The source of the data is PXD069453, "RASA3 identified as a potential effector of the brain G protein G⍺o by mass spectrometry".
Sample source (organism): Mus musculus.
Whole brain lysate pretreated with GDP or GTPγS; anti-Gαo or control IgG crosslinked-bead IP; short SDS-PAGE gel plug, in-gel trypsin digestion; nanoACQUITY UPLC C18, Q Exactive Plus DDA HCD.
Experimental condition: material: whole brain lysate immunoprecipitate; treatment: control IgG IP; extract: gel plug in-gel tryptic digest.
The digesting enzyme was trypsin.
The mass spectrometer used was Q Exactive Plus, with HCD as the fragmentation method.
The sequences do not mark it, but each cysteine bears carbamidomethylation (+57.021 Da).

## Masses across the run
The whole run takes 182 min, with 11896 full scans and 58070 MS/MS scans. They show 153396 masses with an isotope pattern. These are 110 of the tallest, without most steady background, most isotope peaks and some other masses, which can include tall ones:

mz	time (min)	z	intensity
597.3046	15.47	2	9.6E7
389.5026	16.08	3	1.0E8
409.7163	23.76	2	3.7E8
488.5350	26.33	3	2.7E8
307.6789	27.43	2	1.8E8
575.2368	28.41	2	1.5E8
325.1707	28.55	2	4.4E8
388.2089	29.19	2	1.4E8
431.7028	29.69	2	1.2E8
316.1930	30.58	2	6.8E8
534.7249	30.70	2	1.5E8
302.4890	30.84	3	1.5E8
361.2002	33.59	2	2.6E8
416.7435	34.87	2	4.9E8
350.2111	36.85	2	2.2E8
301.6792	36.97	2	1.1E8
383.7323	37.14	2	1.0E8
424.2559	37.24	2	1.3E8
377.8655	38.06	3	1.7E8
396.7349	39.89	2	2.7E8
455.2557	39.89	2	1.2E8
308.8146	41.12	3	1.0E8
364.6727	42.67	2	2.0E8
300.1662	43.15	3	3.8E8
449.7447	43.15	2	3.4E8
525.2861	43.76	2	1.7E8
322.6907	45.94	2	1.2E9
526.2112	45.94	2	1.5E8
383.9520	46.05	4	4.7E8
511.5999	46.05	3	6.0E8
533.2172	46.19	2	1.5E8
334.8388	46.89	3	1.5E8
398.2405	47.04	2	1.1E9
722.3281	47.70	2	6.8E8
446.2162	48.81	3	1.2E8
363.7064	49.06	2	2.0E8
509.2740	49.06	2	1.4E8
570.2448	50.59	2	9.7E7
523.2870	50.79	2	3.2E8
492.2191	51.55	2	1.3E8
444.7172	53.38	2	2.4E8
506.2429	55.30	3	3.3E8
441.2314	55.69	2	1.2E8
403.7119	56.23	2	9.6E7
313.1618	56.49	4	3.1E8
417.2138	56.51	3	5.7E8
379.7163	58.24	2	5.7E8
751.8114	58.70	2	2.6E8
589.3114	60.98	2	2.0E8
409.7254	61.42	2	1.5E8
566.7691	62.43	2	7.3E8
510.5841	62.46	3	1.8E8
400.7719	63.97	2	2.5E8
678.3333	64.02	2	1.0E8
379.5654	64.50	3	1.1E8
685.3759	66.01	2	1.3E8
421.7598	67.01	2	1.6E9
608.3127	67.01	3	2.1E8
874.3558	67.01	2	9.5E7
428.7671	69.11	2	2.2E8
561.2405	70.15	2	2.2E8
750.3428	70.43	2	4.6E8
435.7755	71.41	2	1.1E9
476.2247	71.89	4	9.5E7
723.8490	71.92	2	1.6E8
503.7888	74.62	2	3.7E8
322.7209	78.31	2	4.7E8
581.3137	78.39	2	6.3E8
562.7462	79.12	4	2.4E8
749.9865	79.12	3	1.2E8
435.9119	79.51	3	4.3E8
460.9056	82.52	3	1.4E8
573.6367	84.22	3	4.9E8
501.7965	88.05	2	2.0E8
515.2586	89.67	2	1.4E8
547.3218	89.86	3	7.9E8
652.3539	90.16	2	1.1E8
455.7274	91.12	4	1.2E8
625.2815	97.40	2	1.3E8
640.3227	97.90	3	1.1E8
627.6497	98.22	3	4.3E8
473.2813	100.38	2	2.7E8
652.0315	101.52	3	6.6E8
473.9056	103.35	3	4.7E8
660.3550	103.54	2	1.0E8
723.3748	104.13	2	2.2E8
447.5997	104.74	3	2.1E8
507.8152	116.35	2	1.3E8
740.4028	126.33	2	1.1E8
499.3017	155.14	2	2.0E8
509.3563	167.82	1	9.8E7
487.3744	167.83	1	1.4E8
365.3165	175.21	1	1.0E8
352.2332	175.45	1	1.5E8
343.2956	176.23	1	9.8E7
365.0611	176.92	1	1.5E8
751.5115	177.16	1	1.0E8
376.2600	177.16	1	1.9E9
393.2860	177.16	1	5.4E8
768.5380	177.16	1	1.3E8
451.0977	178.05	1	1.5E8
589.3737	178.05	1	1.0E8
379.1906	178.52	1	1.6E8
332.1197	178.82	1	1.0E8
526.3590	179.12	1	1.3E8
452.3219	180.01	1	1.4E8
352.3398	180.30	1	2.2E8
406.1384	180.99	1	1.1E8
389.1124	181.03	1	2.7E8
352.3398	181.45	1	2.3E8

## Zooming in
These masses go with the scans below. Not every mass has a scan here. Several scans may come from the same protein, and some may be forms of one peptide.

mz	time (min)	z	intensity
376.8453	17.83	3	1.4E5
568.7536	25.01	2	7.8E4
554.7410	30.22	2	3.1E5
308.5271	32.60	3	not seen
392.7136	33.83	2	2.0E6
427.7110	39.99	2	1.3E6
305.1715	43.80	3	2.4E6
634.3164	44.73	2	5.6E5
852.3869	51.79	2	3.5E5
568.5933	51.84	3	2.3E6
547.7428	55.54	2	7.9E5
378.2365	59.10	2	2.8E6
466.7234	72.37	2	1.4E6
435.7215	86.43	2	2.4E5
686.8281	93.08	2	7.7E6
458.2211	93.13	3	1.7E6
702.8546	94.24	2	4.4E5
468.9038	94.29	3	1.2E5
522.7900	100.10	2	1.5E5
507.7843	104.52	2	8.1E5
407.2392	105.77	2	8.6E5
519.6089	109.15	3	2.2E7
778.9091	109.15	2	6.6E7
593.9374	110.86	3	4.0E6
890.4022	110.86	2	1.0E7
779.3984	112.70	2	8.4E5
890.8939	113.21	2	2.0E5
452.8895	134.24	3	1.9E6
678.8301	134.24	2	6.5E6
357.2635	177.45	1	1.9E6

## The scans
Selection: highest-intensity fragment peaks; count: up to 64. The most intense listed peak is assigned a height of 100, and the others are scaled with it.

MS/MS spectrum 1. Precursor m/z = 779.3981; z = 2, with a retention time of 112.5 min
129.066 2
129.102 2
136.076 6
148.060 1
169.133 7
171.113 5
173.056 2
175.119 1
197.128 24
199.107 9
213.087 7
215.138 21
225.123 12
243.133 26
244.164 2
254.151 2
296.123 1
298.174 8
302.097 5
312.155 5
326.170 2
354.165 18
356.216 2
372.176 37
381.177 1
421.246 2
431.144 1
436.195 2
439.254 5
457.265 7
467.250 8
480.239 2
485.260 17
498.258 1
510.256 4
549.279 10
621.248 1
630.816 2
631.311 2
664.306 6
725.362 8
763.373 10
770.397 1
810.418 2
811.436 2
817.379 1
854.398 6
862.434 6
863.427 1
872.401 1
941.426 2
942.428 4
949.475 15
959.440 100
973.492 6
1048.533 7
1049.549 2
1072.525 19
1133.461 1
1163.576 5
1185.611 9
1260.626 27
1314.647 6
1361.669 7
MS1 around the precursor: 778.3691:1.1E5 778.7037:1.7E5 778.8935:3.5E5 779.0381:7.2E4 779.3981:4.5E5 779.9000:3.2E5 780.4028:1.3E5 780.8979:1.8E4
Proposed peptide: VPTPN(deam)VSVVDLTCR
Conf.: confident
Fragment annotation:
129.066 2 ?
129.102 2 ?
136.076 6 ?
148.060 1 ?
169.133 7 a2
171.113 5 ?
173.056 2 ?
175.119 1 y1
197.128 24 b2
199.107 9 ?
213.087 7 ?
215.138 21 ?
225.123 12 ?
243.133 26 ?
244.164 2 ?
254.151 2 ?
296.123 1 ?
298.174 8 b3
302.097 5 ?
312.155 5 int. PN(deam)V
326.170 2 ?
354.165 18 ?
356.216 2 ?
372.176 37 ?
381.177 1 ?
421.246 2 ?
431.144 1 ?
436.195 2 y3
439.254 5 ?
457.265 7 ?
467.250 8 ?
480.239 2 ?
485.260 17 ?
498.258 1 int. PN(deam)VSV
510.256 4 b5
549.279 10 y4
621.248 1 ?
630.816 2 y11^2
631.311 2 ?
664.306 6 y5
725.362 8 ?
763.373 10 y6
770.397 1 parent-H2O^2
810.418 2 ?
811.436 2 ?
817.379 1 ?
854.398 6 ?
862.434 6 y7
863.427 1 ?
872.401 1 ?
941.426 2 ?
942.428 4 ?
949.475 15 y8
959.440 100 ?
973.492 6 ?
1048.533 7 y9
1049.549 2 ?
1072.525 19 ?
1133.461 1 ?
1163.576 5 y10
1185.611 9 ?
1260.626 27 y11
1314.647 6 ?
1361.669 7 y12

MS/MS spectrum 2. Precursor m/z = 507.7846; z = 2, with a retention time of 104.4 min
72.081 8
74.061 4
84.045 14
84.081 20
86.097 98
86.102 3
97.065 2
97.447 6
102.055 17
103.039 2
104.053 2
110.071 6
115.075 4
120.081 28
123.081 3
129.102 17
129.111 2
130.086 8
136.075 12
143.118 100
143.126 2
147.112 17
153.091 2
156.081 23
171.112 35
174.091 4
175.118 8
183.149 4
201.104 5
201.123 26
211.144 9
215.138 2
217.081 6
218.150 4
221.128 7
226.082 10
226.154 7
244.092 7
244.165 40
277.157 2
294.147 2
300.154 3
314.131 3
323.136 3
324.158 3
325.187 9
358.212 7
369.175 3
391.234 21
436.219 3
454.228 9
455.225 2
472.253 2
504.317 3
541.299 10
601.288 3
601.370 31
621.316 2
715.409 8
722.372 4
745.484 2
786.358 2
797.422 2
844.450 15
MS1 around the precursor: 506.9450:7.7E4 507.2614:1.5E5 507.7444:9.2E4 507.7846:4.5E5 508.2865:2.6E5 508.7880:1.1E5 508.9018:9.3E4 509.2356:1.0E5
Proposed peptide: GLENPLFPK
Conf.: confident
Fragment annotation:
72.081 8 ?
74.061 4 ?
84.045 14 immonium E-H2O
84.081 20 immonium K-NH3
86.097 98 immonium L/I
86.102 3 ?
97.065 2 ?
97.447 6 ?
102.055 17 immonium E
103.039 2 ?
104.053 2 ?
110.071 6 ?
115.075 4 ?
120.081 28 immonium F
123.081 3 ?
129.102 17 y1-H2O
129.111 2 ?
130.086 8 y1-NH3
136.075 12 ?
143.118 100 a2
143.126 2 ?
147.112 17 y1
153.091 2 ?
156.081 23 ?
171.112 35 b2
174.091 4 ?
175.118 8 ?
183.149 4 int. PL-CO
201.104 5 ?
201.123 26 ?
211.144 9 int. PL
215.138 2 ?
217.081 6 ?
218.150 4 ?
221.128 7 ?
226.082 10 int. EN-H2O
226.154 7 y2-H2O
244.092 7 int. EN
244.165 40 y2
277.157 2 ?
294.147 2 ?
300.154 3 b3
314.131 3 ?
323.136 3 ?
324.158 3 ?
325.187 9 int. NPL
358.212 7 y6^2
369.175 3 ?
391.234 21 y3
436.219 3 ?
454.228 9 int. LENP
455.225 2 ?
472.253 2 int. NPLF
504.317 3 y4
541.299 10 ?
601.288 3 ?
601.370 31 y5
621.316 2 ?
715.409 8 y6
722.372 4 ?
745.484 2 ?
786.358 2 ?
797.422 2 ?
844.450 15 y7

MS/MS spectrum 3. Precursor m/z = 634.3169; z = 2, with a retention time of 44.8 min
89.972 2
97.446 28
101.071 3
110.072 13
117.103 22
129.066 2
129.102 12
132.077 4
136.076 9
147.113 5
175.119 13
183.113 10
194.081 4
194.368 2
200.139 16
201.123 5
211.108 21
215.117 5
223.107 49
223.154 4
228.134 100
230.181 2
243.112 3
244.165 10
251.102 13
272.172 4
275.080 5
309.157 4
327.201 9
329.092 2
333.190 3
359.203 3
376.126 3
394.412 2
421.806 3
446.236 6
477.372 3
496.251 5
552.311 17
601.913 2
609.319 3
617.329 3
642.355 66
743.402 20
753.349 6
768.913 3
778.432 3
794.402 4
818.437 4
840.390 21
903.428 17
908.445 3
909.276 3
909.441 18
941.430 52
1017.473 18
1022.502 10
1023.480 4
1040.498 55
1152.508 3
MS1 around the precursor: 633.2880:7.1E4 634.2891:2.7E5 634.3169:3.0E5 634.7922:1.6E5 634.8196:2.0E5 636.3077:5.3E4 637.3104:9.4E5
Proposed peptide: VQVTSQEYSAR
Conf.: confident
Fragment annotation:
89.972 2 ?
97.446 28 ?
101.071 3 immonium Q
110.072 13 ?
117.103 22 ?
129.066 2 ?
129.102 12 ?
132.077 4 ?
136.076 9 immonium Y
147.113 5 ?
175.119 13 y1
183.113 10 int. VT-H2O
194.081 4 ?
194.368 2 ?
200.139 16 a2
201.123 5 int. VT
211.108 21 b2-NH3
215.117 5 ?
223.107 49 ?
223.154 4 ?
228.134 100 b2
230.181 2 ?
243.112 3 ?
244.165 10 ?
251.102 13 ?
272.172 4 ?
275.080 5 ?
309.157 4 ?
327.201 9 b3
329.092 2 ?
333.190 3 y3
359.203 3 ?
376.126 3 ?
394.412 2 ?
421.806 3 ?
446.236 6 ?
477.372 3 ?
496.251 5 y4
552.311 17 ?
601.913 2 ?
609.319 3 ?
617.329 3 ?
642.355 66 ?
743.402 20 ?
753.349 6 y6
768.913 3 ?
778.432 3 ?
794.402 4 ?
818.437 4 ?
840.390 21 y7
903.428 17 ?
908.445 3 ?
909.276 3 ?
909.441 18 ?
941.430 52 y8
1017.473 18 ?
1022.502 10 y9-H2O
1023.480 4 y9-NH3
1040.498 55 y9
1152.508 3 ?
Likely co-fragmented peptide: SYNCTPVSSPR (2+), giving b2 251.102, y2 272.172, y3 359.203, y4 446.236, y6 642.355, y7 743.402, y8 903.428, y9 1017.473

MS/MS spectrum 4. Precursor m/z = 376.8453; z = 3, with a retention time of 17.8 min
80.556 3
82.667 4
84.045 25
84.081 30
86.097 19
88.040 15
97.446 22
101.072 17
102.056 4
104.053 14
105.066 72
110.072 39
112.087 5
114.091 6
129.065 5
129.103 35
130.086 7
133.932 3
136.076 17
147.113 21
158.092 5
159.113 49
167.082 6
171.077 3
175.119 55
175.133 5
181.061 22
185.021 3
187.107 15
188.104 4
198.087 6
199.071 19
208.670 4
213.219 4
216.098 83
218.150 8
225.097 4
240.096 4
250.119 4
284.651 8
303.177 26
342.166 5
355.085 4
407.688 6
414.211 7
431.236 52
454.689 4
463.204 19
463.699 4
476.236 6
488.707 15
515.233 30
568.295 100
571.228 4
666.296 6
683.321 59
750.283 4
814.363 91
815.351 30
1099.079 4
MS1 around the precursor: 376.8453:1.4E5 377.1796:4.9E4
Proposed peptide: VSQMDHQQR
Conf.: confident
Fragment annotation:
80.556 3 ?
82.667 4 ?
84.045 25 immonium Q-NH3
84.081 30 ?
86.097 19 ?
88.040 15 immonium D
97.446 22 ?
101.072 17 immonium Q
102.056 4 ?
104.053 14 immonium M
105.066 72 ?
110.072 39 immonium H
112.087 5 immonium R-NH3
114.091 6 ?
129.065 5 ?
129.103 35 ?
130.086 7 ?
133.932 3 ?
136.076 17 ?
147.113 21 ?
158.092 5 y1-NH3
159.113 49 a2
167.082 6 ?
171.077 3 ?
175.119 55 y1
175.133 5 ?
181.061 22 ?
185.021 3 ?
187.107 15 b2
188.104 4 int. SQ-CO
198.087 6 int. SQ-H2O
199.071 19 ?
208.670 4 ?
213.219 4 ?
216.098 83 int. SQ
218.150 8 ?
225.097 4 ?
240.096 4 ?
250.119 4 ?
284.651 8 y4^2
303.177 26 y2
342.166 5 y5^2
355.085 4 ?
407.688 6 y6^2
414.211 7 y3-NH3
431.236 52 y3
454.689 4 ?
463.204 19 y7-NH3^2
463.699 4 ?
476.236 6 ?
488.707 15 ?
515.233 30 y8^2
568.295 100 y4
571.228 4 ?
666.296 6 y5-NH3
683.321 59 y5
750.283 4 ?
814.363 91 y6
815.351 30 ?
1099.079 4 ?

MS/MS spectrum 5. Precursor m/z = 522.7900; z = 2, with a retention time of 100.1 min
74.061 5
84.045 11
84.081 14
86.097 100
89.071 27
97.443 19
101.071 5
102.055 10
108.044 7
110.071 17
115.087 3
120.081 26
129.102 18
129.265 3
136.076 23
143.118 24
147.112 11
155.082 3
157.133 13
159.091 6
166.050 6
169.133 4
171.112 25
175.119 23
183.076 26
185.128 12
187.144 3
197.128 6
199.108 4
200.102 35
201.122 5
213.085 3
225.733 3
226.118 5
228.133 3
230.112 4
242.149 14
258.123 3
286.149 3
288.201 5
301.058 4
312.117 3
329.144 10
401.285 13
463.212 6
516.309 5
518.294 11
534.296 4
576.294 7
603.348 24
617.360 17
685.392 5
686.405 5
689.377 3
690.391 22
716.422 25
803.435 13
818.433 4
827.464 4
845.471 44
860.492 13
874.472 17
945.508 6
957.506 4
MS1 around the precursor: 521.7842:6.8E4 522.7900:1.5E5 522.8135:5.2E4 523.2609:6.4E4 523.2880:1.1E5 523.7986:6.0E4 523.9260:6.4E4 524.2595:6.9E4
Proposed peptide: AQELSDLLR
Conf.: confident
Fragment annotation:
74.061 5 ?
84.045 11 immonium E-H2O
84.081 14 ?
86.097 100 immonium L/I
89.071 27 ?
97.443 19 ?
101.071 5 immonium Q
102.055 10 immonium E
108.044 7 ?
110.071 17 ?
115.087 3 ?
120.081 26 ?
129.102 18 ?
129.265 3 ?
136.076 23 ?
143.118 24 ?
147.112 11 ?
155.082 3 ?
157.133 13 ?
159.091 6 ?
166.050 6 ?
169.133 4 ?
171.112 25 ?
175.119 23 y1
183.076 26 b2-NH3
185.128 12 ?
187.144 3 ?
197.128 6 ?
199.108 4 ?
200.102 35 b2
201.122 5 ?
213.085 3 ?
225.733 3 ?
226.118 5 ?
228.133 3 ?
230.112 4 ?
242.149 14 ?
258.123 3 ?
286.149 3 ?
288.201 5 y2
301.058 4 ?
312.117 3 b3-NH3
329.144 10 b3
401.285 13 y3
463.212 6 ?
516.309 5 y4
518.294 11 ?
534.296 4 ?
576.294 7 ?
603.348 24 y5
617.360 17 ?
685.392 5 ?
686.405 5 ?
689.377 3 ?
690.391 22 ?
716.422 25 y6
803.435 13 ?
818.433 4 ?
827.464 4 y7-H2O
845.471 44 y7
860.492 13 ?
874.472 17 ?
945.508 6 ?
957.506 4 ?

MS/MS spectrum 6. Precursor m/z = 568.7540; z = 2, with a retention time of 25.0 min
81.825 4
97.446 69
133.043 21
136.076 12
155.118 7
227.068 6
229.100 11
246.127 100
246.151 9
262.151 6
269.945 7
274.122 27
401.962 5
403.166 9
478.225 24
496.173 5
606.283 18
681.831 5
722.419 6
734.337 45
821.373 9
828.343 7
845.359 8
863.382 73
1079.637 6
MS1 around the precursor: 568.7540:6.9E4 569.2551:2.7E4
Proposed peptide: CLEQQSESR
Conf.: confident
Fragment annotation:
81.825 4 ?
97.446 69 ?
133.043 21 a1
136.076 12 ?
155.118 7 ?
227.068 6 ?
229.100 11 ?
246.127 100 a2
246.151 9 ?
262.151 6 y2
269.945 7 ?
274.122 27 b2
401.962 5 ?
403.166 9 b3
478.225 24 y4
496.173 5 ?
606.283 18 y5
681.831 5 ?
722.419 6 ?
734.337 45 y6
821.373 9 ?
828.343 7 ?
845.359 8 ?
863.382 73 y7
1079.637 6 ?

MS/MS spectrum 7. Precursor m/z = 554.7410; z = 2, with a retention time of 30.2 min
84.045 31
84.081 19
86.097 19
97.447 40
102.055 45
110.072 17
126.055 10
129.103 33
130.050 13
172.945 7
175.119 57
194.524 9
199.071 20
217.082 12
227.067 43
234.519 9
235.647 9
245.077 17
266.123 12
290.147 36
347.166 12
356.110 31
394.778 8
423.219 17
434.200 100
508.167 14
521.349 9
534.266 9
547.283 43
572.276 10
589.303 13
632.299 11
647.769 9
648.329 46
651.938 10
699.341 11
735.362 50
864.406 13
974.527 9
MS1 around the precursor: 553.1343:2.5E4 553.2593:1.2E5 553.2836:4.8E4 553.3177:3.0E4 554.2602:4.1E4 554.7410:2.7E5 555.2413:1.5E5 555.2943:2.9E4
Proposed peptide: EDESTISGDR
Conf.: confident
Fragment annotation:
84.045 31 immonium E-H2O
84.081 19 ?
86.097 19 immonium L/I
97.447 40 ?
102.055 45 a1
110.072 17 ?
126.055 10 ?
129.103 33 ?
130.050 13 ?
172.945 7 ?
175.119 57 y1
194.524 9 ?
199.071 20 ?
217.082 12 a2
227.067 43 b2-H2O
234.519 9 ?
235.647 9 ?
245.077 17 b2
266.123 12 ?
290.147 36 y2
347.166 12 y3
356.110 31 b3-H2O
394.778 8 ?
423.219 17 ?
434.200 100 y4
508.167 14 ?
521.349 9 ?
534.266 9 ?
547.283 43 y5
572.276 10 ?
589.303 13 ?
632.299 11 ?
647.769 9 ?
648.329 46 y6
651.938 10 ?
699.341 11 ?
735.362 50 y7
864.406 13 y8
974.527 9 ?

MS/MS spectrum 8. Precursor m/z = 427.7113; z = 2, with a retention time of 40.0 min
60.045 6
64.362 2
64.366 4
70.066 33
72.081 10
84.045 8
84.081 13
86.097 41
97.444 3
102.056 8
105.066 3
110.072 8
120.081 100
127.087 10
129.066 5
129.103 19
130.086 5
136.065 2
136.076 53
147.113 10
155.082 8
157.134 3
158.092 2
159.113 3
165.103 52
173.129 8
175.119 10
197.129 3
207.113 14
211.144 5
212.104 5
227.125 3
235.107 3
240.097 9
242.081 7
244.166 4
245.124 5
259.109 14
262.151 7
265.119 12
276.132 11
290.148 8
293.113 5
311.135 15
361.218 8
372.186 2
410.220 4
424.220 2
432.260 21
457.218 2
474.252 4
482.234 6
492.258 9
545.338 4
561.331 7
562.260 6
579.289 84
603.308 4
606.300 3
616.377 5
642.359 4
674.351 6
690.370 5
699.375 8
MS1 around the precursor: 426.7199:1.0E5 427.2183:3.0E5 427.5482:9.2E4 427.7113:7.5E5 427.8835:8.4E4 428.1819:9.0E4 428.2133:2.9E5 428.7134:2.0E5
Proposed peptide: FQPGYRS
Conf.: possible
Fragment annotation:
60.045 6 immonium S
64.362 2 ?
64.366 4 ?
70.066 33 immonium P
72.081 10 ?
84.045 8 immonium Q-NH3
84.081 13 ?
86.097 41 ?
97.444 3 ?
102.056 8 ?
105.066 3 ?
110.072 8 ?
120.081 100 immonium F
127.087 10 int. PG-CO
129.066 5 ?
129.103 19 ?
130.086 5 ?
136.065 2 ?
136.076 53 immonium Y
147.113 10 ?
155.082 8 int. PG
157.134 3 ?
158.092 2 ?
159.113 3 ?
165.103 52 ?
173.129 8 ?
175.119 10 ?
197.129 3 ?
207.113 14 ?
211.144 5 ?
212.104 5 ?
227.125 3 ?
235.107 3 ?
240.097 9 ?
242.081 7 ?
244.166 4 ?
245.124 5 y2-NH3
259.109 14 b2-NH3
262.151 7 y2
265.119 12 ?
276.132 11 b2
290.148 8 y5^2
293.113 5 ?
311.135 15 ?
361.218 8 ?
372.186 2 ?
410.220 4 ?
424.220 2 ?
432.260 21 ?
457.218 2 ?
474.252 4 ?
482.234 6 y4
492.258 9 ?
545.338 4 ?
561.331 7 ?
562.260 6 y5-NH3
579.289 84 y5
603.308 4 ?
606.300 3 ?
616.377 5 ?
642.359 4 ?
674.351 6 ?
690.370 5 ?
699.375 8 ?

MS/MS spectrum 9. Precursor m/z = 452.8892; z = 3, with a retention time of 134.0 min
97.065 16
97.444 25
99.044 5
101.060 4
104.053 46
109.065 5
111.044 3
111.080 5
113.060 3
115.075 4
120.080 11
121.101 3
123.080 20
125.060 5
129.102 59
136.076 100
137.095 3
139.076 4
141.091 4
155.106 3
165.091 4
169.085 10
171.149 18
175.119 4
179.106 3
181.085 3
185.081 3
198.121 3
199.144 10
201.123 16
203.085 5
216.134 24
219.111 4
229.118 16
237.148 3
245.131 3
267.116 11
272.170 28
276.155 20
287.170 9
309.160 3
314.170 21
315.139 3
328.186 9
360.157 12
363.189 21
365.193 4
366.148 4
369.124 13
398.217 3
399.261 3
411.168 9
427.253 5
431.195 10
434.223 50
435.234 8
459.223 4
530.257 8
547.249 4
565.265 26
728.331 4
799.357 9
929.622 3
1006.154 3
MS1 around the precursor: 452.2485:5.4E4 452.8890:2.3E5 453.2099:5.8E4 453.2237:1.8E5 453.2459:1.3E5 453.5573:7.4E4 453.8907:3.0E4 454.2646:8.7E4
Proposed peptide: VVDLMAYMASKE
Conf.: confident
Fragment annotation:
97.065 16 ?
97.444 25 ?
99.044 5 ?
101.060 4 ?
104.053 46 immonium M
109.065 5 ?
111.044 3 ?
111.080 5 ?
113.060 3 ?
115.075 4 ?
120.080 11 ?
121.101 3 ?
123.080 20 ?
125.060 5 ?
129.102 59 ?
136.076 100 immonium Y
137.095 3 ?
139.076 4 ?
141.091 4 ?
155.106 3 ?
165.091 4 ?
169.085 10 ?
171.149 18 a2
175.119 4 ?
179.106 3 ?
181.085 3 ?
185.081 3 ?
198.121 3 int. SK-H2O
199.144 10 b2
201.123 16 int. DL-CO
203.085 5 int. MA
216.134 24 int. SK
219.111 4 ?
229.118 16 int. DL
237.148 3 ?
245.131 3 int. LM
267.116 11 ?
272.170 28 ?
276.155 20 y2
287.170 9 int. ASK
309.160 3 ?
314.170 21 b3
315.139 3 ?
328.186 9 int. VDL
360.157 12 int. DLM
363.189 21 y3
365.193 4 ?
366.148 4 int. MAY
369.124 13 ?
398.217 3 ?
399.261 3 a4
411.168 9 ?
427.253 5 b4
431.195 10 int. DLMA
434.223 50 y4
435.234 8 ?
459.223 4 int. VDLM
530.257 8 ?
547.249 4 y5-H2O
565.265 26 y5
728.331 4 y6
799.357 9 y7
929.622 3 ?
1006.154 3 ?

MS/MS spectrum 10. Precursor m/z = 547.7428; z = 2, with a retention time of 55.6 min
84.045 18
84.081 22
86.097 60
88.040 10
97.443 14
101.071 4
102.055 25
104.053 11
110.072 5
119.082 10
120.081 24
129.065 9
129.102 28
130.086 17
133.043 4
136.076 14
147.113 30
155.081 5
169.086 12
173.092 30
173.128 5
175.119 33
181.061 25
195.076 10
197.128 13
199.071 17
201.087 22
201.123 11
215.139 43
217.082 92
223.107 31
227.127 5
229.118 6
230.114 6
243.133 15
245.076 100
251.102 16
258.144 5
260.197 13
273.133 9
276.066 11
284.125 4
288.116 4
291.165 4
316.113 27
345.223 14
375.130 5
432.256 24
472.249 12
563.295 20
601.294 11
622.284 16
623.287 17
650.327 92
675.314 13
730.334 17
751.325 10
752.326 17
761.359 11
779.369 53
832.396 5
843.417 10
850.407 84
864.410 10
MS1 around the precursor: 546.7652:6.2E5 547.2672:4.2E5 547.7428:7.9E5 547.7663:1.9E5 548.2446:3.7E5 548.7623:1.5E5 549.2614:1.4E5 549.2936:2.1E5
Proposed peptide: DEAESMSGLR
Conf.: confident
Fragment annotation:
84.045 18 immonium E-H2O
84.081 22 ?
86.097 60 immonium L/I
88.040 10 a1
97.443 14 ?
101.071 4 ?
102.055 25 immonium E
104.053 11 immonium M
110.072 5 ?
119.082 10 ?
120.081 24 ?
129.065 9 ?
129.102 28 ?
130.086 17 ?
133.043 4 ?
136.076 14 ?
147.113 30 ?
155.081 5 ?
169.086 12 ?
173.092 30 int. EA-CO
173.128 5 ?
175.119 33 y1
181.061 25 ?
195.076 10 ?
197.128 13 ?
199.071 17 ?
201.087 22 int. EA
201.123 11 ?
215.139 43 ?
217.082 92 a2
223.107 31 ?
227.127 5 ?
229.118 6 ?
230.114 6 ?
243.133 15 ?
245.076 100 b2
251.102 16 ?
258.144 5 int. SGL
260.197 13 ?
273.133 9 ?
276.066 11 ?
284.125 4 ?
288.116 4 a3
291.165 4 ?
316.113 27 b3
345.223 14 y3
375.130 5 ?
432.256 24 y4
472.249 12 ?
563.295 20 y5
601.294 11 ?
622.284 16 ?
623.287 17 ?
650.327 92 y6
675.314 13 ?
730.334 17 ?
751.325 10 ?
752.326 17 ?
761.359 11 y7-H2O
779.369 53 y7
832.396 5 y8-H2O
843.417 10 ?
850.407 84 y8
864.410 10 ?

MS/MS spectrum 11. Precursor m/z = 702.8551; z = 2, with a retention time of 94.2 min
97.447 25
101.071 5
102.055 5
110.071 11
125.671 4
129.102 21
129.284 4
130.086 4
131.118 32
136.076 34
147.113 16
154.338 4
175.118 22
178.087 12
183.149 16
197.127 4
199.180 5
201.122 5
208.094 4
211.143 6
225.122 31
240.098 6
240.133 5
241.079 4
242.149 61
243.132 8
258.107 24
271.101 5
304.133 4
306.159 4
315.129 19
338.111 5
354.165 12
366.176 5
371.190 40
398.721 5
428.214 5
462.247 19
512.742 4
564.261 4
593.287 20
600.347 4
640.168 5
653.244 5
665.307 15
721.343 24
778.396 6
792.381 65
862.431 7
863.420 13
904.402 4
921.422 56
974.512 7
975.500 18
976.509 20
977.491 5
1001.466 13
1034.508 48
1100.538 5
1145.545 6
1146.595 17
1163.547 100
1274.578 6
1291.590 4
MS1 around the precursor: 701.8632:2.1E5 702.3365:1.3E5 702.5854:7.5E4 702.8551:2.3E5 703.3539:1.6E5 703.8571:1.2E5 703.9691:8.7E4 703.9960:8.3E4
Proposed peptide: IQELEAQMGVMR
Conf.: confident
Fragment annotation:
97.447 25 ?
101.071 5 immonium Q
102.055 5 immonium E
110.071 11 ?
125.671 4 ?
129.102 21 ?
129.284 4 ?
130.086 4 ?
131.118 32 ?
136.076 34 ?
147.113 16 ?
154.338 4 ?
175.118 22 y1
178.087 12 ?
183.149 16 ?
197.127 4 ?
199.180 5 ?
201.122 5 ?
208.094 4 ?
211.143 6 ?
225.122 31 b2-NH3
240.098 6 int. QE-H2O
240.133 5 ?
241.079 4 ?
242.149 61 b2
243.132 8 int. EL
258.107 24 int. QE
271.101 5 ?
304.133 4 ?
306.159 4 y2
315.129 19 ?
338.111 5 ?
354.165 12 b3-NH3
366.176 5 ?
371.190 40 b3
398.721 5 ?
428.214 5 ?
462.247 19 y4
512.742 4 ?
564.261 4 ?
593.287 20 y5
600.347 4 ?
640.168 5 ?
653.244 5 ?
665.307 15 ?
721.343 24 y6
778.396 6 ?
792.381 65 y7
862.431 7 ?
863.420 13 ?
904.402 4 y8-NH3
921.422 56 y8
974.512 7 ?
975.500 18 ?
976.509 20 ?
977.491 5 ?
1001.466 13 ?
1034.508 48 y9
1100.538 5 ?
1145.545 6 y10-H2O
1146.595 17 ?
1163.547 100 y10
1274.578 6 y11-NH3
1291.590 4 ?

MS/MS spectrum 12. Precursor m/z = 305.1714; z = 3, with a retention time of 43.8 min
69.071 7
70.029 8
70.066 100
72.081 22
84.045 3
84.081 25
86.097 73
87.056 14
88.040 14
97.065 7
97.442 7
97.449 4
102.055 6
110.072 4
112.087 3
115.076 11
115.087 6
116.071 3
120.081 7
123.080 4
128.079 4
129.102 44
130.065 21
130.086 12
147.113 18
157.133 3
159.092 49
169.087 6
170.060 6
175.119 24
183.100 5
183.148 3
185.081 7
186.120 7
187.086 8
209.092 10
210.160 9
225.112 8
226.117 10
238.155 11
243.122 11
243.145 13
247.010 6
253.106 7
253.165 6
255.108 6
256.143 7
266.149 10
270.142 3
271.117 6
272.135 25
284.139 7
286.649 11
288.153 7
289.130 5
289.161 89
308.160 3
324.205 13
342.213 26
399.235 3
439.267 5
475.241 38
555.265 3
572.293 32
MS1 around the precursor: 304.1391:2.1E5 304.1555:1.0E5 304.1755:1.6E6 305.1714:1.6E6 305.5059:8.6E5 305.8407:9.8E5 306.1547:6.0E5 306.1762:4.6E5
Proposed peptide: NKVPWNR
Conf.: confident
Fragment annotation:
69.071 7 ?
70.029 8 ?
70.066 100 immonium P
72.081 22 immonium V
84.045 3 ?
84.081 25 immonium K-NH3
86.097 73 ?
87.056 14 a1
88.040 14 ?
97.065 7 ?
97.442 7 ?
97.449 4 ?
102.055 6 ?
110.072 4 ?
112.087 3 immonium R-NH3
115.076 11 ?
115.087 6 ?
116.071 3 ?
120.081 7 ?
123.080 4 ?
128.079 4 ?
129.102 44 ?
130.065 21 ?
130.086 12 ?
147.113 18 ?
157.133 3 ?
159.092 49 immonium W
169.087 6 ?
170.060 6 ?
175.119 24 y1
183.100 5 ?
183.148 3 ?
185.081 7 ?
186.120 7 ?
187.086 8 ?
209.092 10 ?
210.160 9 ?
225.112 8 ?
226.117 10 b2-NH3
238.155 11 ?
243.122 11 ?
243.145 13 b2
247.010 6 ?
253.106 7 ?
253.165 6 ?
255.108 6 ?
256.143 7 int. PW-CO
266.149 10 ?
270.142 3 ?
271.117 6 ?
272.135 25 y2-NH3
284.139 7 int. PW
286.649 11 y4^2
288.153 7 ?
289.130 5 ?
289.161 89 y2
308.160 3 ?
324.205 13 b3-H2O
342.213 26 b3
399.235 3 ?
439.267 5 b4
475.241 38 y3
555.265 3 y4-NH3
572.293 32 y4

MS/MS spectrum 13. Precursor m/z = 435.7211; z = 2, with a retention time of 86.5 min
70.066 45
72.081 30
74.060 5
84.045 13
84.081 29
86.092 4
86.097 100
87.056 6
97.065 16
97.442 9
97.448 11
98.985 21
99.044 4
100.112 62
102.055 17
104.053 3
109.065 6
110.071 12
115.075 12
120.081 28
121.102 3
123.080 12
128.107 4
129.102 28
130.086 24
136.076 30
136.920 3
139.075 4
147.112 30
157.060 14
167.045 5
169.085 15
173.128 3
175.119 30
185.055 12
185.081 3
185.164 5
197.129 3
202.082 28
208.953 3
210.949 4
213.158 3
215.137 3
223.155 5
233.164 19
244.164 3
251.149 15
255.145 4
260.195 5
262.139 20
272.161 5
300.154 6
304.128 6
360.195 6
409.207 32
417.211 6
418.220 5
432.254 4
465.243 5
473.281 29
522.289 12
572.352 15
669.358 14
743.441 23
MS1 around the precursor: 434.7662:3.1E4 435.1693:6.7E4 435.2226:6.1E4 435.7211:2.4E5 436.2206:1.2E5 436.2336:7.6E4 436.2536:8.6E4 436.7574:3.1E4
Proposed peptide: SNFIFDK
Conf.: confident
Fragment annotation:
70.066 45 ?
72.081 30 ?
74.060 5 ?
84.045 13 ?
84.081 29 immonium K-NH3
86.092 4 ?
86.097 100 immonium L/I
87.056 6 immonium N
97.065 16 ?
97.442 9 ?
97.448 11 ?
98.985 21 ?
99.044 4 ?
100.112 62 ?
102.055 17 ?
104.053 3 ?
109.065 6 ?
110.071 12 ?
115.075 12 ?
120.081 28 immonium F
121.102 3 ?
123.080 12 ?
128.107 4 ?
129.102 28 y1-H2O
130.086 24 y1-NH3
136.076 30 ?
136.920 3 ?
139.075 4 ?
147.112 30 y1
157.060 14 ?
167.045 5 ?
169.085 15 ?
173.128 3 ?
175.119 30 ?
185.055 12 b2-NH3
185.081 3 ?
185.164 5 ?
197.129 3 ?
202.082 28 b2
208.953 3 ?
210.949 4 ?
213.158 3 ?
215.137 3 ?
223.155 5 ?
233.164 19 ?
244.164 3 ?
251.149 15 ?
255.145 4 ?
260.195 5 ?
262.139 20 y2
272.161 5 ?
300.154 6 ?
304.128 6 ?
360.195 6 ?
409.207 32 y3
417.211 6 ?
418.220 5 ?
432.254 4 ?
465.243 5 ?
473.281 29 ?
522.289 12 y4
572.352 15 ?
669.358 14 y5
743.441 23 ?

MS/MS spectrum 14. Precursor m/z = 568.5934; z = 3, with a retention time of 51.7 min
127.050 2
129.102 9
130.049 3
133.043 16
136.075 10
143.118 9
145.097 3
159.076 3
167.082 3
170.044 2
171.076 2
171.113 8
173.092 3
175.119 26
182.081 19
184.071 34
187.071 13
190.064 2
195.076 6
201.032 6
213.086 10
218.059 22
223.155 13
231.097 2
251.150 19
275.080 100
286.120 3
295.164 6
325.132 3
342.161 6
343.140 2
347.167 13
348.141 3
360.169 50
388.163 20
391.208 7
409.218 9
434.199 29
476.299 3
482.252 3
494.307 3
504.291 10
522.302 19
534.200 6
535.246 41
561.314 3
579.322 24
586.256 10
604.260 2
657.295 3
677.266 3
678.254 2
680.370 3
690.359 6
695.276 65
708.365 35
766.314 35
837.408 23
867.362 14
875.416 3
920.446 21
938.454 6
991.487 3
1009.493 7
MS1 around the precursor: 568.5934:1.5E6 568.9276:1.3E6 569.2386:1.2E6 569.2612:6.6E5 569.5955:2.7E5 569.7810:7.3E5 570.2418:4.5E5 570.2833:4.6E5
Proposed peptide: HLGTLGEETACTSGDR
Conf.: confident
Fragment annotation:
127.050 2 ?
129.102 9 ?
130.049 3 ?
133.043 16 immonium C(cam)
136.075 10 ?
143.118 9 int. LG-CO
145.097 3 int. TA-CO
159.076 3 int. GT
167.082 3 ?
170.044 2 ?
171.076 2 ?
171.113 8 int. LG
173.092 3 int. TA
175.119 26 y1
182.081 19 ?
184.071 34 ?
187.071 13 int. GE
190.064 2 ?
195.076 6 ?
201.032 6 ?
213.086 10 int. ET-H2O
218.059 22 ?
223.155 13 a2
231.097 2 int. ET
251.150 19 b2
275.080 100 ?
286.120 3 ?
295.164 6 ?
325.132 3 ?
342.161 6 ?
343.140 2 ?
347.167 13 y3
348.141 3 y6^2
360.169 50 ?
388.163 20 ?
391.208 7 b4-H2O
409.218 9 b4
434.199 29 y4
476.299 3 ?
482.252 3 ?
494.307 3 a5
504.291 10 b5-H2O
522.302 19 b5
534.200 6 ?
535.246 41 y5
561.314 3 b6-H2O
579.322 24 b6
586.256 10 ?
604.260 2 ?
657.295 3 ?
677.266 3 y6-H2O
678.254 2 y6-NH3
680.370 3 a7
690.359 6 b7-H2O
695.276 65 y6
708.365 35 b7
766.314 35 y7
837.408 23 b8
867.362 14 y8
875.416 3 ?
920.446 21 b9-H2O
938.454 6 b9
991.487 3 b10-H2O
1009.493 7 b10

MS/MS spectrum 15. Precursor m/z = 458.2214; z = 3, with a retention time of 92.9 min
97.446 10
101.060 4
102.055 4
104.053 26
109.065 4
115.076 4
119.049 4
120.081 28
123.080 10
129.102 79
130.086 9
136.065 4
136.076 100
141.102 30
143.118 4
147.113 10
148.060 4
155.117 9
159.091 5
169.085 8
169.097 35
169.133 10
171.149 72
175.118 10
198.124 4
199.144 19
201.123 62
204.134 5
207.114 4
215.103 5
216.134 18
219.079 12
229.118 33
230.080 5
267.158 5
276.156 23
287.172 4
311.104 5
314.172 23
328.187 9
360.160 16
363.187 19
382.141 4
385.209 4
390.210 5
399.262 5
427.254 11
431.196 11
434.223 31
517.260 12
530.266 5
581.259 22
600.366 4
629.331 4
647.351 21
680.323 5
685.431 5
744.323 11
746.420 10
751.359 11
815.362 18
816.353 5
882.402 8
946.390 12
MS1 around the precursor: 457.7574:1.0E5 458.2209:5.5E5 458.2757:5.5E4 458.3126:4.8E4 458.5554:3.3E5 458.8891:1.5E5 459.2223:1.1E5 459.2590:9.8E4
Relative to scan 9, the neutral mass is about 16.00 Da heavier. Recurring here: scan 9's b2, b3, b4, y2, y3 and y4. Moved by the same mass: scan 9's y5 to 581.259, y6 to 744.323, y7 to 815.362.
Proposed peptide: VVDLMAYM(ox)ASKE
Conf.: confident
Fragment annotation:
97.446 10 ?
101.060 4 ?
102.055 4 immonium E
104.053 26 immonium M
109.065 4 ?
115.076 4 ?
119.049 4 ?
120.081 28 ?
123.080 10 ?
129.102 79 ?
130.086 9 ?
136.065 4 ?
136.076 100 immonium Y
141.102 30 ?
143.118 4 ?
147.113 10 ?
148.060 4 y1
155.117 9 ?
159.091 5 ?
169.085 8 ?
169.097 35 ?
169.133 10 ?
171.149 72 a2
175.118 10 ?
198.124 4 int. SK-H2O
199.144 19 b2
201.123 62 int. DL-CO
204.134 5 ?
207.114 4 ?
215.103 5 int. VD
216.134 18 int. SK
219.079 12 int. M(ox)A
229.118 33 int. DL
230.080 5 ?
267.158 5 ?
276.156 23 y2
287.172 4 int. ASK
311.104 5 int. YM(ox)
314.172 23 b3
328.187 9 int. VDL
360.160 16 int. DLM
363.187 19 y3
382.141 4 int. AYM(ox)
385.209 4 ?
390.210 5 ?
399.262 5 a4
427.254 11 b4
431.196 11 int. DLMA
434.223 31 y4
517.260 12 y5-CH4SO
530.266 5 ?
581.259 22 y5
600.366 4 ?
629.331 4 b6
647.351 21 ?
680.323 5 y6-CH4SO
685.431 5 ?
744.323 11 y6
746.420 10 ?
751.359 11 y7-CH4SO
815.362 18 y7
816.353 5 ?
882.402 8 y8-CH4SO
946.390 12 ?

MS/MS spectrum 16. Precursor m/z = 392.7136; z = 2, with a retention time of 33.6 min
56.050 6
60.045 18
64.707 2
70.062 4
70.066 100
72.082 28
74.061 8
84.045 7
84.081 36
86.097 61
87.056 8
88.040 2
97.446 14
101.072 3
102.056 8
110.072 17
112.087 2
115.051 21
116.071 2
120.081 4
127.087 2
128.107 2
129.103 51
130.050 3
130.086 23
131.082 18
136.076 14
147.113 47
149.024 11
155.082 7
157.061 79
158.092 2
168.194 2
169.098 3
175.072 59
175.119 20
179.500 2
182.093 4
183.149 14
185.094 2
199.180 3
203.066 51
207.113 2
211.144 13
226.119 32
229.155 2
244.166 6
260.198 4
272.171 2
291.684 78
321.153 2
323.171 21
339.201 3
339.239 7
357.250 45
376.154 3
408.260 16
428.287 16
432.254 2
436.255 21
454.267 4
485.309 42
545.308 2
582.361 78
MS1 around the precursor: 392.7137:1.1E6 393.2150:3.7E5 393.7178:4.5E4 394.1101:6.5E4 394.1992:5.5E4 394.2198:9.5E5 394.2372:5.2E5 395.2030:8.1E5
Proposed peptide: SDPGAPIK
Conf.: confident
Fragment annotation:
56.050 6 ?
60.045 18 a1
64.707 2 ?
70.062 4 ?
70.066 100 immonium P
72.082 28 ?
74.061 8 ?
84.045 7 ?
84.081 36 immonium K-NH3
86.097 61 immonium L/I
87.056 8 ?
88.040 2 immonium D
97.446 14 ?
101.072 3 ?
102.056 8 ?
110.072 17 ?
112.087 2 ?
115.051 21 ?
116.071 2 ?
120.081 4 ?
127.087 2 int. PG-CO
128.107 2 ?
129.103 51 y1-H2O
130.050 3 ?
130.086 23 y1-NH3
131.082 18 ?
136.076 14 ?
147.113 47 y1
149.024 11 ?
155.082 7 int. PG
157.061 79 ?
158.092 2 ?
168.194 2 ?
169.098 3 int. AP
175.072 59 a2
175.119 20 ?
179.500 2 ?
182.093 4 ?
183.149 14 int. PI-CO
185.094 2 ?
199.180 3 ?
203.066 51 b2
207.113 2 ?
211.144 13 int. PI
226.119 32 int. PGA
229.155 2 ?
244.166 6 ?
260.198 4 y2
272.171 2 ?
291.684 78 y6^2
321.153 2 ?
323.171 21 int. PGAP
339.201 3 int. GAPI
339.239 7 y3-H2O
357.250 45 y3
376.154 3 ?
408.260 16 ?
428.287 16 y4
432.254 2 ?
436.255 21 int. PGAPI
454.267 4 ?
485.309 42 y5
545.308 2 ?
582.361 78 y6

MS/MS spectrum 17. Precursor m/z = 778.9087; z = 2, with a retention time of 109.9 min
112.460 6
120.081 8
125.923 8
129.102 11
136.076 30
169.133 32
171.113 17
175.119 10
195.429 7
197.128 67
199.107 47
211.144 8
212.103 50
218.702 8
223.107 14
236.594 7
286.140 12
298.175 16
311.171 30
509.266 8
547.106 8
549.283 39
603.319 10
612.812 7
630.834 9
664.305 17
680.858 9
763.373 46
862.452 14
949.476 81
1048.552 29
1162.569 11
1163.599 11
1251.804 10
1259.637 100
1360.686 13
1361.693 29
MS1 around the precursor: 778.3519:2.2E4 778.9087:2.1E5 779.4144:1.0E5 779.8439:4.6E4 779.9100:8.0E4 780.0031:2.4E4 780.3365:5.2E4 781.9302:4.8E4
Compared with scan 1, this peptide measures about 0.98 Da lighter. Recurring here: that scan's b3, y1, y4, y5, y6, y7, y8 and y9. Moved by the same mass: that scan's b5 to 509.266, y11 to 1259.637, y12 to 1360.686.
Proposed peptide: VPTPNVSVVDLTCR
Conf.: confident
Fragment annotation:
112.460 6 ?
120.081 8 ?
125.923 8 ?
129.102 11 ?
136.076 30 ?
169.133 32 a2
171.113 17 int. PT-CO
175.119 10 y1
195.429 7 ?
197.128 67 b2
199.107 47 int. PT
211.144 8 ?
212.103 50 int. PN
218.702 8 ?
223.107 14 ?
236.594 7 ?
286.140 12 ?
298.175 16 b3
311.171 30 int. PNV
509.266 8 b5
547.106 8 ?
549.283 39 y4
603.319 10 ?
612.812 7 ?
630.834 9 ?
664.305 17 y5
680.858 9 y12^2
763.373 46 y6
862.452 14 y7
949.476 81 y8
1048.552 29 y9
1162.569 11 y10
1163.599 11 ?
1251.804 10 ?
1259.637 100 y11
1360.686 13 y12
1361.693 29 ?

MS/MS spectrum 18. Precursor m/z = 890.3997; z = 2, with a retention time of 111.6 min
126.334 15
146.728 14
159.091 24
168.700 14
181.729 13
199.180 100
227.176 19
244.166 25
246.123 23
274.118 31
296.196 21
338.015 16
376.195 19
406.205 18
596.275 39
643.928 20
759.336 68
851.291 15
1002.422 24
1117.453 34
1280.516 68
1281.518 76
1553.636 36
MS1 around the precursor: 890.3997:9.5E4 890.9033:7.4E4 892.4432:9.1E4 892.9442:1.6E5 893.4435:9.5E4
Proposed peptide: LISWYDNEYGYSNR
Conf.: confident
Fragment annotation:
126.334 15 ?
146.728 14 ?
159.091 24 immonium W
168.700 14 ?
181.729 13 ?
199.180 100 a2
227.176 19 b2
244.166 25 ?
246.123 23 int. SW-CO
274.118 31 int. SW
296.196 21 b3-H2O
338.015 16 ?
376.195 19 y3
406.205 18 ?
596.275 39 y5
643.928 20 ?
759.336 68 y6
851.291 15 ?
1002.422 24 y8
1117.453 34 y9
1280.516 68 y10
1281.518 76 y10+i
1553.636 36 y12

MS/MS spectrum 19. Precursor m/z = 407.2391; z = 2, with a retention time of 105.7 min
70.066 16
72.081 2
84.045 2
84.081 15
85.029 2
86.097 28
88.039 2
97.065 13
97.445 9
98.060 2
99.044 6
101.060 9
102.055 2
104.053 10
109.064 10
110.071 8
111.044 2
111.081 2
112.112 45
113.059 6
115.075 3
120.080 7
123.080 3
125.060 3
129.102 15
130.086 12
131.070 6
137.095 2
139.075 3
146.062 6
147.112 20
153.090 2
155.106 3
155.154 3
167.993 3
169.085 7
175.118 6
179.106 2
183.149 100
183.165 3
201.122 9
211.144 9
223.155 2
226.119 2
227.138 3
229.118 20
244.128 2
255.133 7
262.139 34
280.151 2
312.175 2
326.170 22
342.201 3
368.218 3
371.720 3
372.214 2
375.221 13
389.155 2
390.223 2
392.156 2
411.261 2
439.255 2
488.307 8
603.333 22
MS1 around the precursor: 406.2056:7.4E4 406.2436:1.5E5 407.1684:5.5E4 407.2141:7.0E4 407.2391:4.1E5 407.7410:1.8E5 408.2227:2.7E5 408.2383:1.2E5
Proposed peptide: (+26)-ALDLLDK
Conf.: probable
Fragment annotation:
70.066 16 a1
72.081 2 ?
84.045 2 ?
84.081 15 immonium K-NH3
85.029 2 ?
86.097 28 immonium L/I
88.039 2 immonium D
97.065 13 ?
97.445 9 ?
98.060 2 b1
99.044 6 ?
101.060 9 ?
102.055 2 ?
104.053 10 ?
109.064 10 ?
110.071 8 ?
111.044 2 ?
111.081 2 ?
112.112 45 ?
113.059 6 ?
115.075 3 ?
120.080 7 ?
123.080 3 ?
125.060 3 ?
129.102 15 y1-H2O
130.086 12 y1-NH3
131.070 6 ?
137.095 2 ?
139.075 3 ?
146.062 6 ?
147.112 20 y1
153.090 2 ?
155.106 3 ?
155.154 3 ?
167.993 3 ?
169.085 7 ?
175.118 6 ?
179.106 2 ?
183.149 100 a2
183.165 3 ?
201.122 9 int. LD-CO
211.144 9 b2
223.155 2 ?
226.119 2 ?
227.138 3 ?
229.118 20 int. LD
244.128 2 y2-H2O
255.133 7 ?
262.139 34 y2
280.151 2 ?
312.175 2 ?
326.170 22 b3
342.201 3 int. LDL
368.218 3 ?
371.720 3 ?
372.214 2 ?
375.221 13 y3
389.155 2 ?
390.223 2 ?
392.156 2 ?
411.261 2 a4
439.255 2 b4
488.307 8 y4
603.333 22 y5

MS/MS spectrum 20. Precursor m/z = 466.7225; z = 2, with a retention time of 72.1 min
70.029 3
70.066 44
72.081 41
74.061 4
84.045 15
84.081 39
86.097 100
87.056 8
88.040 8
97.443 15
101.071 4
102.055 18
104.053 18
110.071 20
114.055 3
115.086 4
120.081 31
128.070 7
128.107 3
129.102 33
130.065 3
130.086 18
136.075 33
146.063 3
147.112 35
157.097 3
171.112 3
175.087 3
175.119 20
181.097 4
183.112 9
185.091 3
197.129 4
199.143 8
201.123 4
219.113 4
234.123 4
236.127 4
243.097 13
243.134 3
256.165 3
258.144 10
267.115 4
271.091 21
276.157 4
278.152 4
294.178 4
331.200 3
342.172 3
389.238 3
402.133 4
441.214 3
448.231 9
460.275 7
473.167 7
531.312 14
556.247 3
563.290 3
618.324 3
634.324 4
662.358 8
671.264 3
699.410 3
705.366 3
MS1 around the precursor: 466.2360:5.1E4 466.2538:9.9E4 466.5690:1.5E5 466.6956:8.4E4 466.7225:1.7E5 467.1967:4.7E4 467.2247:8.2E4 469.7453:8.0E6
Proposed peptide: unknown

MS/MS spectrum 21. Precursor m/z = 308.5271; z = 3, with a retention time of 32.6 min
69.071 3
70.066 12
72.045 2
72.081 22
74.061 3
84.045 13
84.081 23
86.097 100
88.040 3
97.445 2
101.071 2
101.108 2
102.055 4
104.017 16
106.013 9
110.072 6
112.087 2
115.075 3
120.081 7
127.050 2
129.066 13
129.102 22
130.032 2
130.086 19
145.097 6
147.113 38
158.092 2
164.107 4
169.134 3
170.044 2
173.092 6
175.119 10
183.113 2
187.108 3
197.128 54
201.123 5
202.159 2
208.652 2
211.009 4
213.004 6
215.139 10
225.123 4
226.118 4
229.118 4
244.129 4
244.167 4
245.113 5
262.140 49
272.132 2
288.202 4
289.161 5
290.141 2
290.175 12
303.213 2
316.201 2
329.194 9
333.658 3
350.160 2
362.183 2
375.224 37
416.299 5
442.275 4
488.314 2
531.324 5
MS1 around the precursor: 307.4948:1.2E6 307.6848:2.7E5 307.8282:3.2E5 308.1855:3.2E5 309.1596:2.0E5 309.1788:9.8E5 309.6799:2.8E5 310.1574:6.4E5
Proposed peptide: VPVPRDLK
Conf.: likely
Fragment annotation:
69.071 3 ?
70.066 12 immonium P
72.045 2 ?
72.081 22 immonium V
74.061 3 y1^2
84.045 13 ?
84.081 23 immonium K-NH3
86.097 100 immonium L/I
88.040 3 immonium D
97.445 2 ?
101.071 2 ?
101.108 2 immonium K
102.055 4 ?
104.017 16 ?
106.013 9 ?
110.072 6 ?
112.087 2 immonium R-NH3
115.075 3 ?
120.081 7 ?
127.050 2 ?
129.066 13 ?
129.102 22 y1-H2O
130.032 2 ?
130.086 19 y1-NH3
145.097 6 ?
147.113 38 y1
158.092 2 ?
164.107 4 ?
169.134 3 a2
170.044 2 ?
173.092 6 ?
175.119 10 ?
183.113 2 ?
187.108 3 ?
197.128 54 b2
201.123 5 int. DL-CO
202.159 2 ?
208.652 2 ?
211.009 4 ?
213.004 6 ?
215.139 10 ?
225.123 4 ?
226.118 4 ?
229.118 4 int. DL
244.129 4 ?
244.167 4 ?
245.113 5 ?
262.140 49 ?
272.132 2 ?
288.202 4 ?
289.161 5 ?
290.141 2 ?
290.175 12 ?
303.213 2 ?
316.201 2 ?
329.194 9 ?
333.658 3 ?
350.160 2 ?
362.183 2 ?
375.224 37 y3
416.299 5 ?
442.275 4 ?
488.314 2 ?
531.324 5 y4

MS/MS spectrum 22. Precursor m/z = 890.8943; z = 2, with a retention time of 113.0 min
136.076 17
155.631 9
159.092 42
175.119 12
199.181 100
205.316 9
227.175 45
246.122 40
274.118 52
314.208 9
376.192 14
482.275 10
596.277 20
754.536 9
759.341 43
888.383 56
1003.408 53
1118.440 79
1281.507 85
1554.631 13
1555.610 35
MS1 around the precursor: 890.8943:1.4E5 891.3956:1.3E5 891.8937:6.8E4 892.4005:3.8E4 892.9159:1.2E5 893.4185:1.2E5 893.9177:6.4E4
Compared with scan 18, this peptide measures about 0.99 Da heavier. Recurring here: that scan's b2, y3, y5 and y6. Moved by the same mass: scan 18's y8 to 1003.408, y9 to 1118.440, y10 to 1281.507, y12 to 1554.631.
Proposed peptide: LISWYDN(deam)EYGYSNR
Conf.: confident
Fragment annotation:
136.076 17 immonium Y
155.631 9 ?
159.092 42 immonium W
175.119 12 y1
199.181 100 a2
205.316 9 ?
227.175 45 b2
246.122 40 int. SW-CO
274.118 52 int. SW
314.208 9 b3
376.192 14 y3
482.275 10 b4-H2O
596.277 20 y5
754.536 9 ?
759.341 43 y6
888.383 56 y7
1003.408 53 y8
1118.440 79 y9
1281.507 85 y10
1554.631 13 y12
1555.610 35 ?

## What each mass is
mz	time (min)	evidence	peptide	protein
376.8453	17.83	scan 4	VSQMDHQQR	Mprip
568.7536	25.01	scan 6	CLEQQSESR	Srgap3
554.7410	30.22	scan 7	EDESTISGDR	Mprip
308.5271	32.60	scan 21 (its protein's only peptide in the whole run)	VPVPRDLK (uncertain)	Oas2, if the peptide is right (rests on one peptide)
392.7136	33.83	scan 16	SDPGAPIK	Mprip
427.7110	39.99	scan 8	FQPGYRS (uncertain)	Mapk1, if the peptide is right
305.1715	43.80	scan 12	NKVPWNR	Mapk1
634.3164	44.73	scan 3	VQVTSQEYSAR	Cntn1
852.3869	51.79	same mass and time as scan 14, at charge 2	HLGTLGEETACTSGDR	Mprip
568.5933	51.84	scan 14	HLGTLGEETACTSGDR	Mprip
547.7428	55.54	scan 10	DEAESMSGLR	Mprip
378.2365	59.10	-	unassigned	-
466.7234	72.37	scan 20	unassigned	-
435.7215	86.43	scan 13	SNFIFDK	Panx2
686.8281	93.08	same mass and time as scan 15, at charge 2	VVDLMAYM(ox)ASKE	Gapdh
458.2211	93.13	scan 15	VVDLMAYM(ox)ASKE	Gapdh
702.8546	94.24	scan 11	IQELEAQMGVMR	Mprip
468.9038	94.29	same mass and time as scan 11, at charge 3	IQELEAQMGVMR	Mprip
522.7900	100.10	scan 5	AQELSDLLR	Hdhd5
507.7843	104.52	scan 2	GLENPLFPK	Srgap3 (or a close relative)
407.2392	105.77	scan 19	(+26)-ALDLLDK	Mapk1 (or a close relative)
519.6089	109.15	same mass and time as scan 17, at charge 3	VPTPNVSVVDLTCR	Gapdh (or a close relative)
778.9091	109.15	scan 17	VPTPNVSVVDLTCR	Gapdh (or a close relative)
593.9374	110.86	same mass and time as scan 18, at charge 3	LISWYDNEYGYSNR	Gapdh
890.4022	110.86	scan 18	LISWYDNEYGYSNR	Gapdh
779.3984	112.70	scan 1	VPTPN(deam)VSVVDLTCR	Gapdh (or a close relative)
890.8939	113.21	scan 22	LISWYDN(deam)EYGYSNR	Gapdh
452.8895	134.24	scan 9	VVDLMAYMASKE	Gapdh
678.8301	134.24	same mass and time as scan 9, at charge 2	VVDLMAYMASKE	Gapdh
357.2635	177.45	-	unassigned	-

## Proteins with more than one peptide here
- Scans 1, 9, 15, 17, 18 and 22: 3 peptides of Glyceraldehyde-3-phosphate dehydrogenase (Gapdh, P16858). These scans cover residues 233-246 and 308-333 of its 333 residues. 1 of the peptides could also come from a close relative.
- Scans 2 and 6: 2 peptides of SLIT-ROBO Rho GTPase-activating protein 3 (Srgap3, Q812A2). These scans cover residues 34-42 and 586-594 of its 1099 residues. 1 of the peptides could also come from a close relative.
- Scans 4, 7, 10, 11, 14 and 16: 6 peptides of Myosin phosphatase Rho-interacting protein (Mprip, Q5SWZ5). These scans cover residues 246-255, 1151-1158, 1481-1496, 1763-1771, 1902-1911 and 1914-1925 of its 2269 residues.
- Scans 12 and 19: 2 peptides of Mitogen-activated protein kinase 1 (Mapk1, P63085). These scans cover residues 269-275 and 284-290 of its 358 residues. 1 of the peptides could also come from a close relative. Scan 8 may belong here too.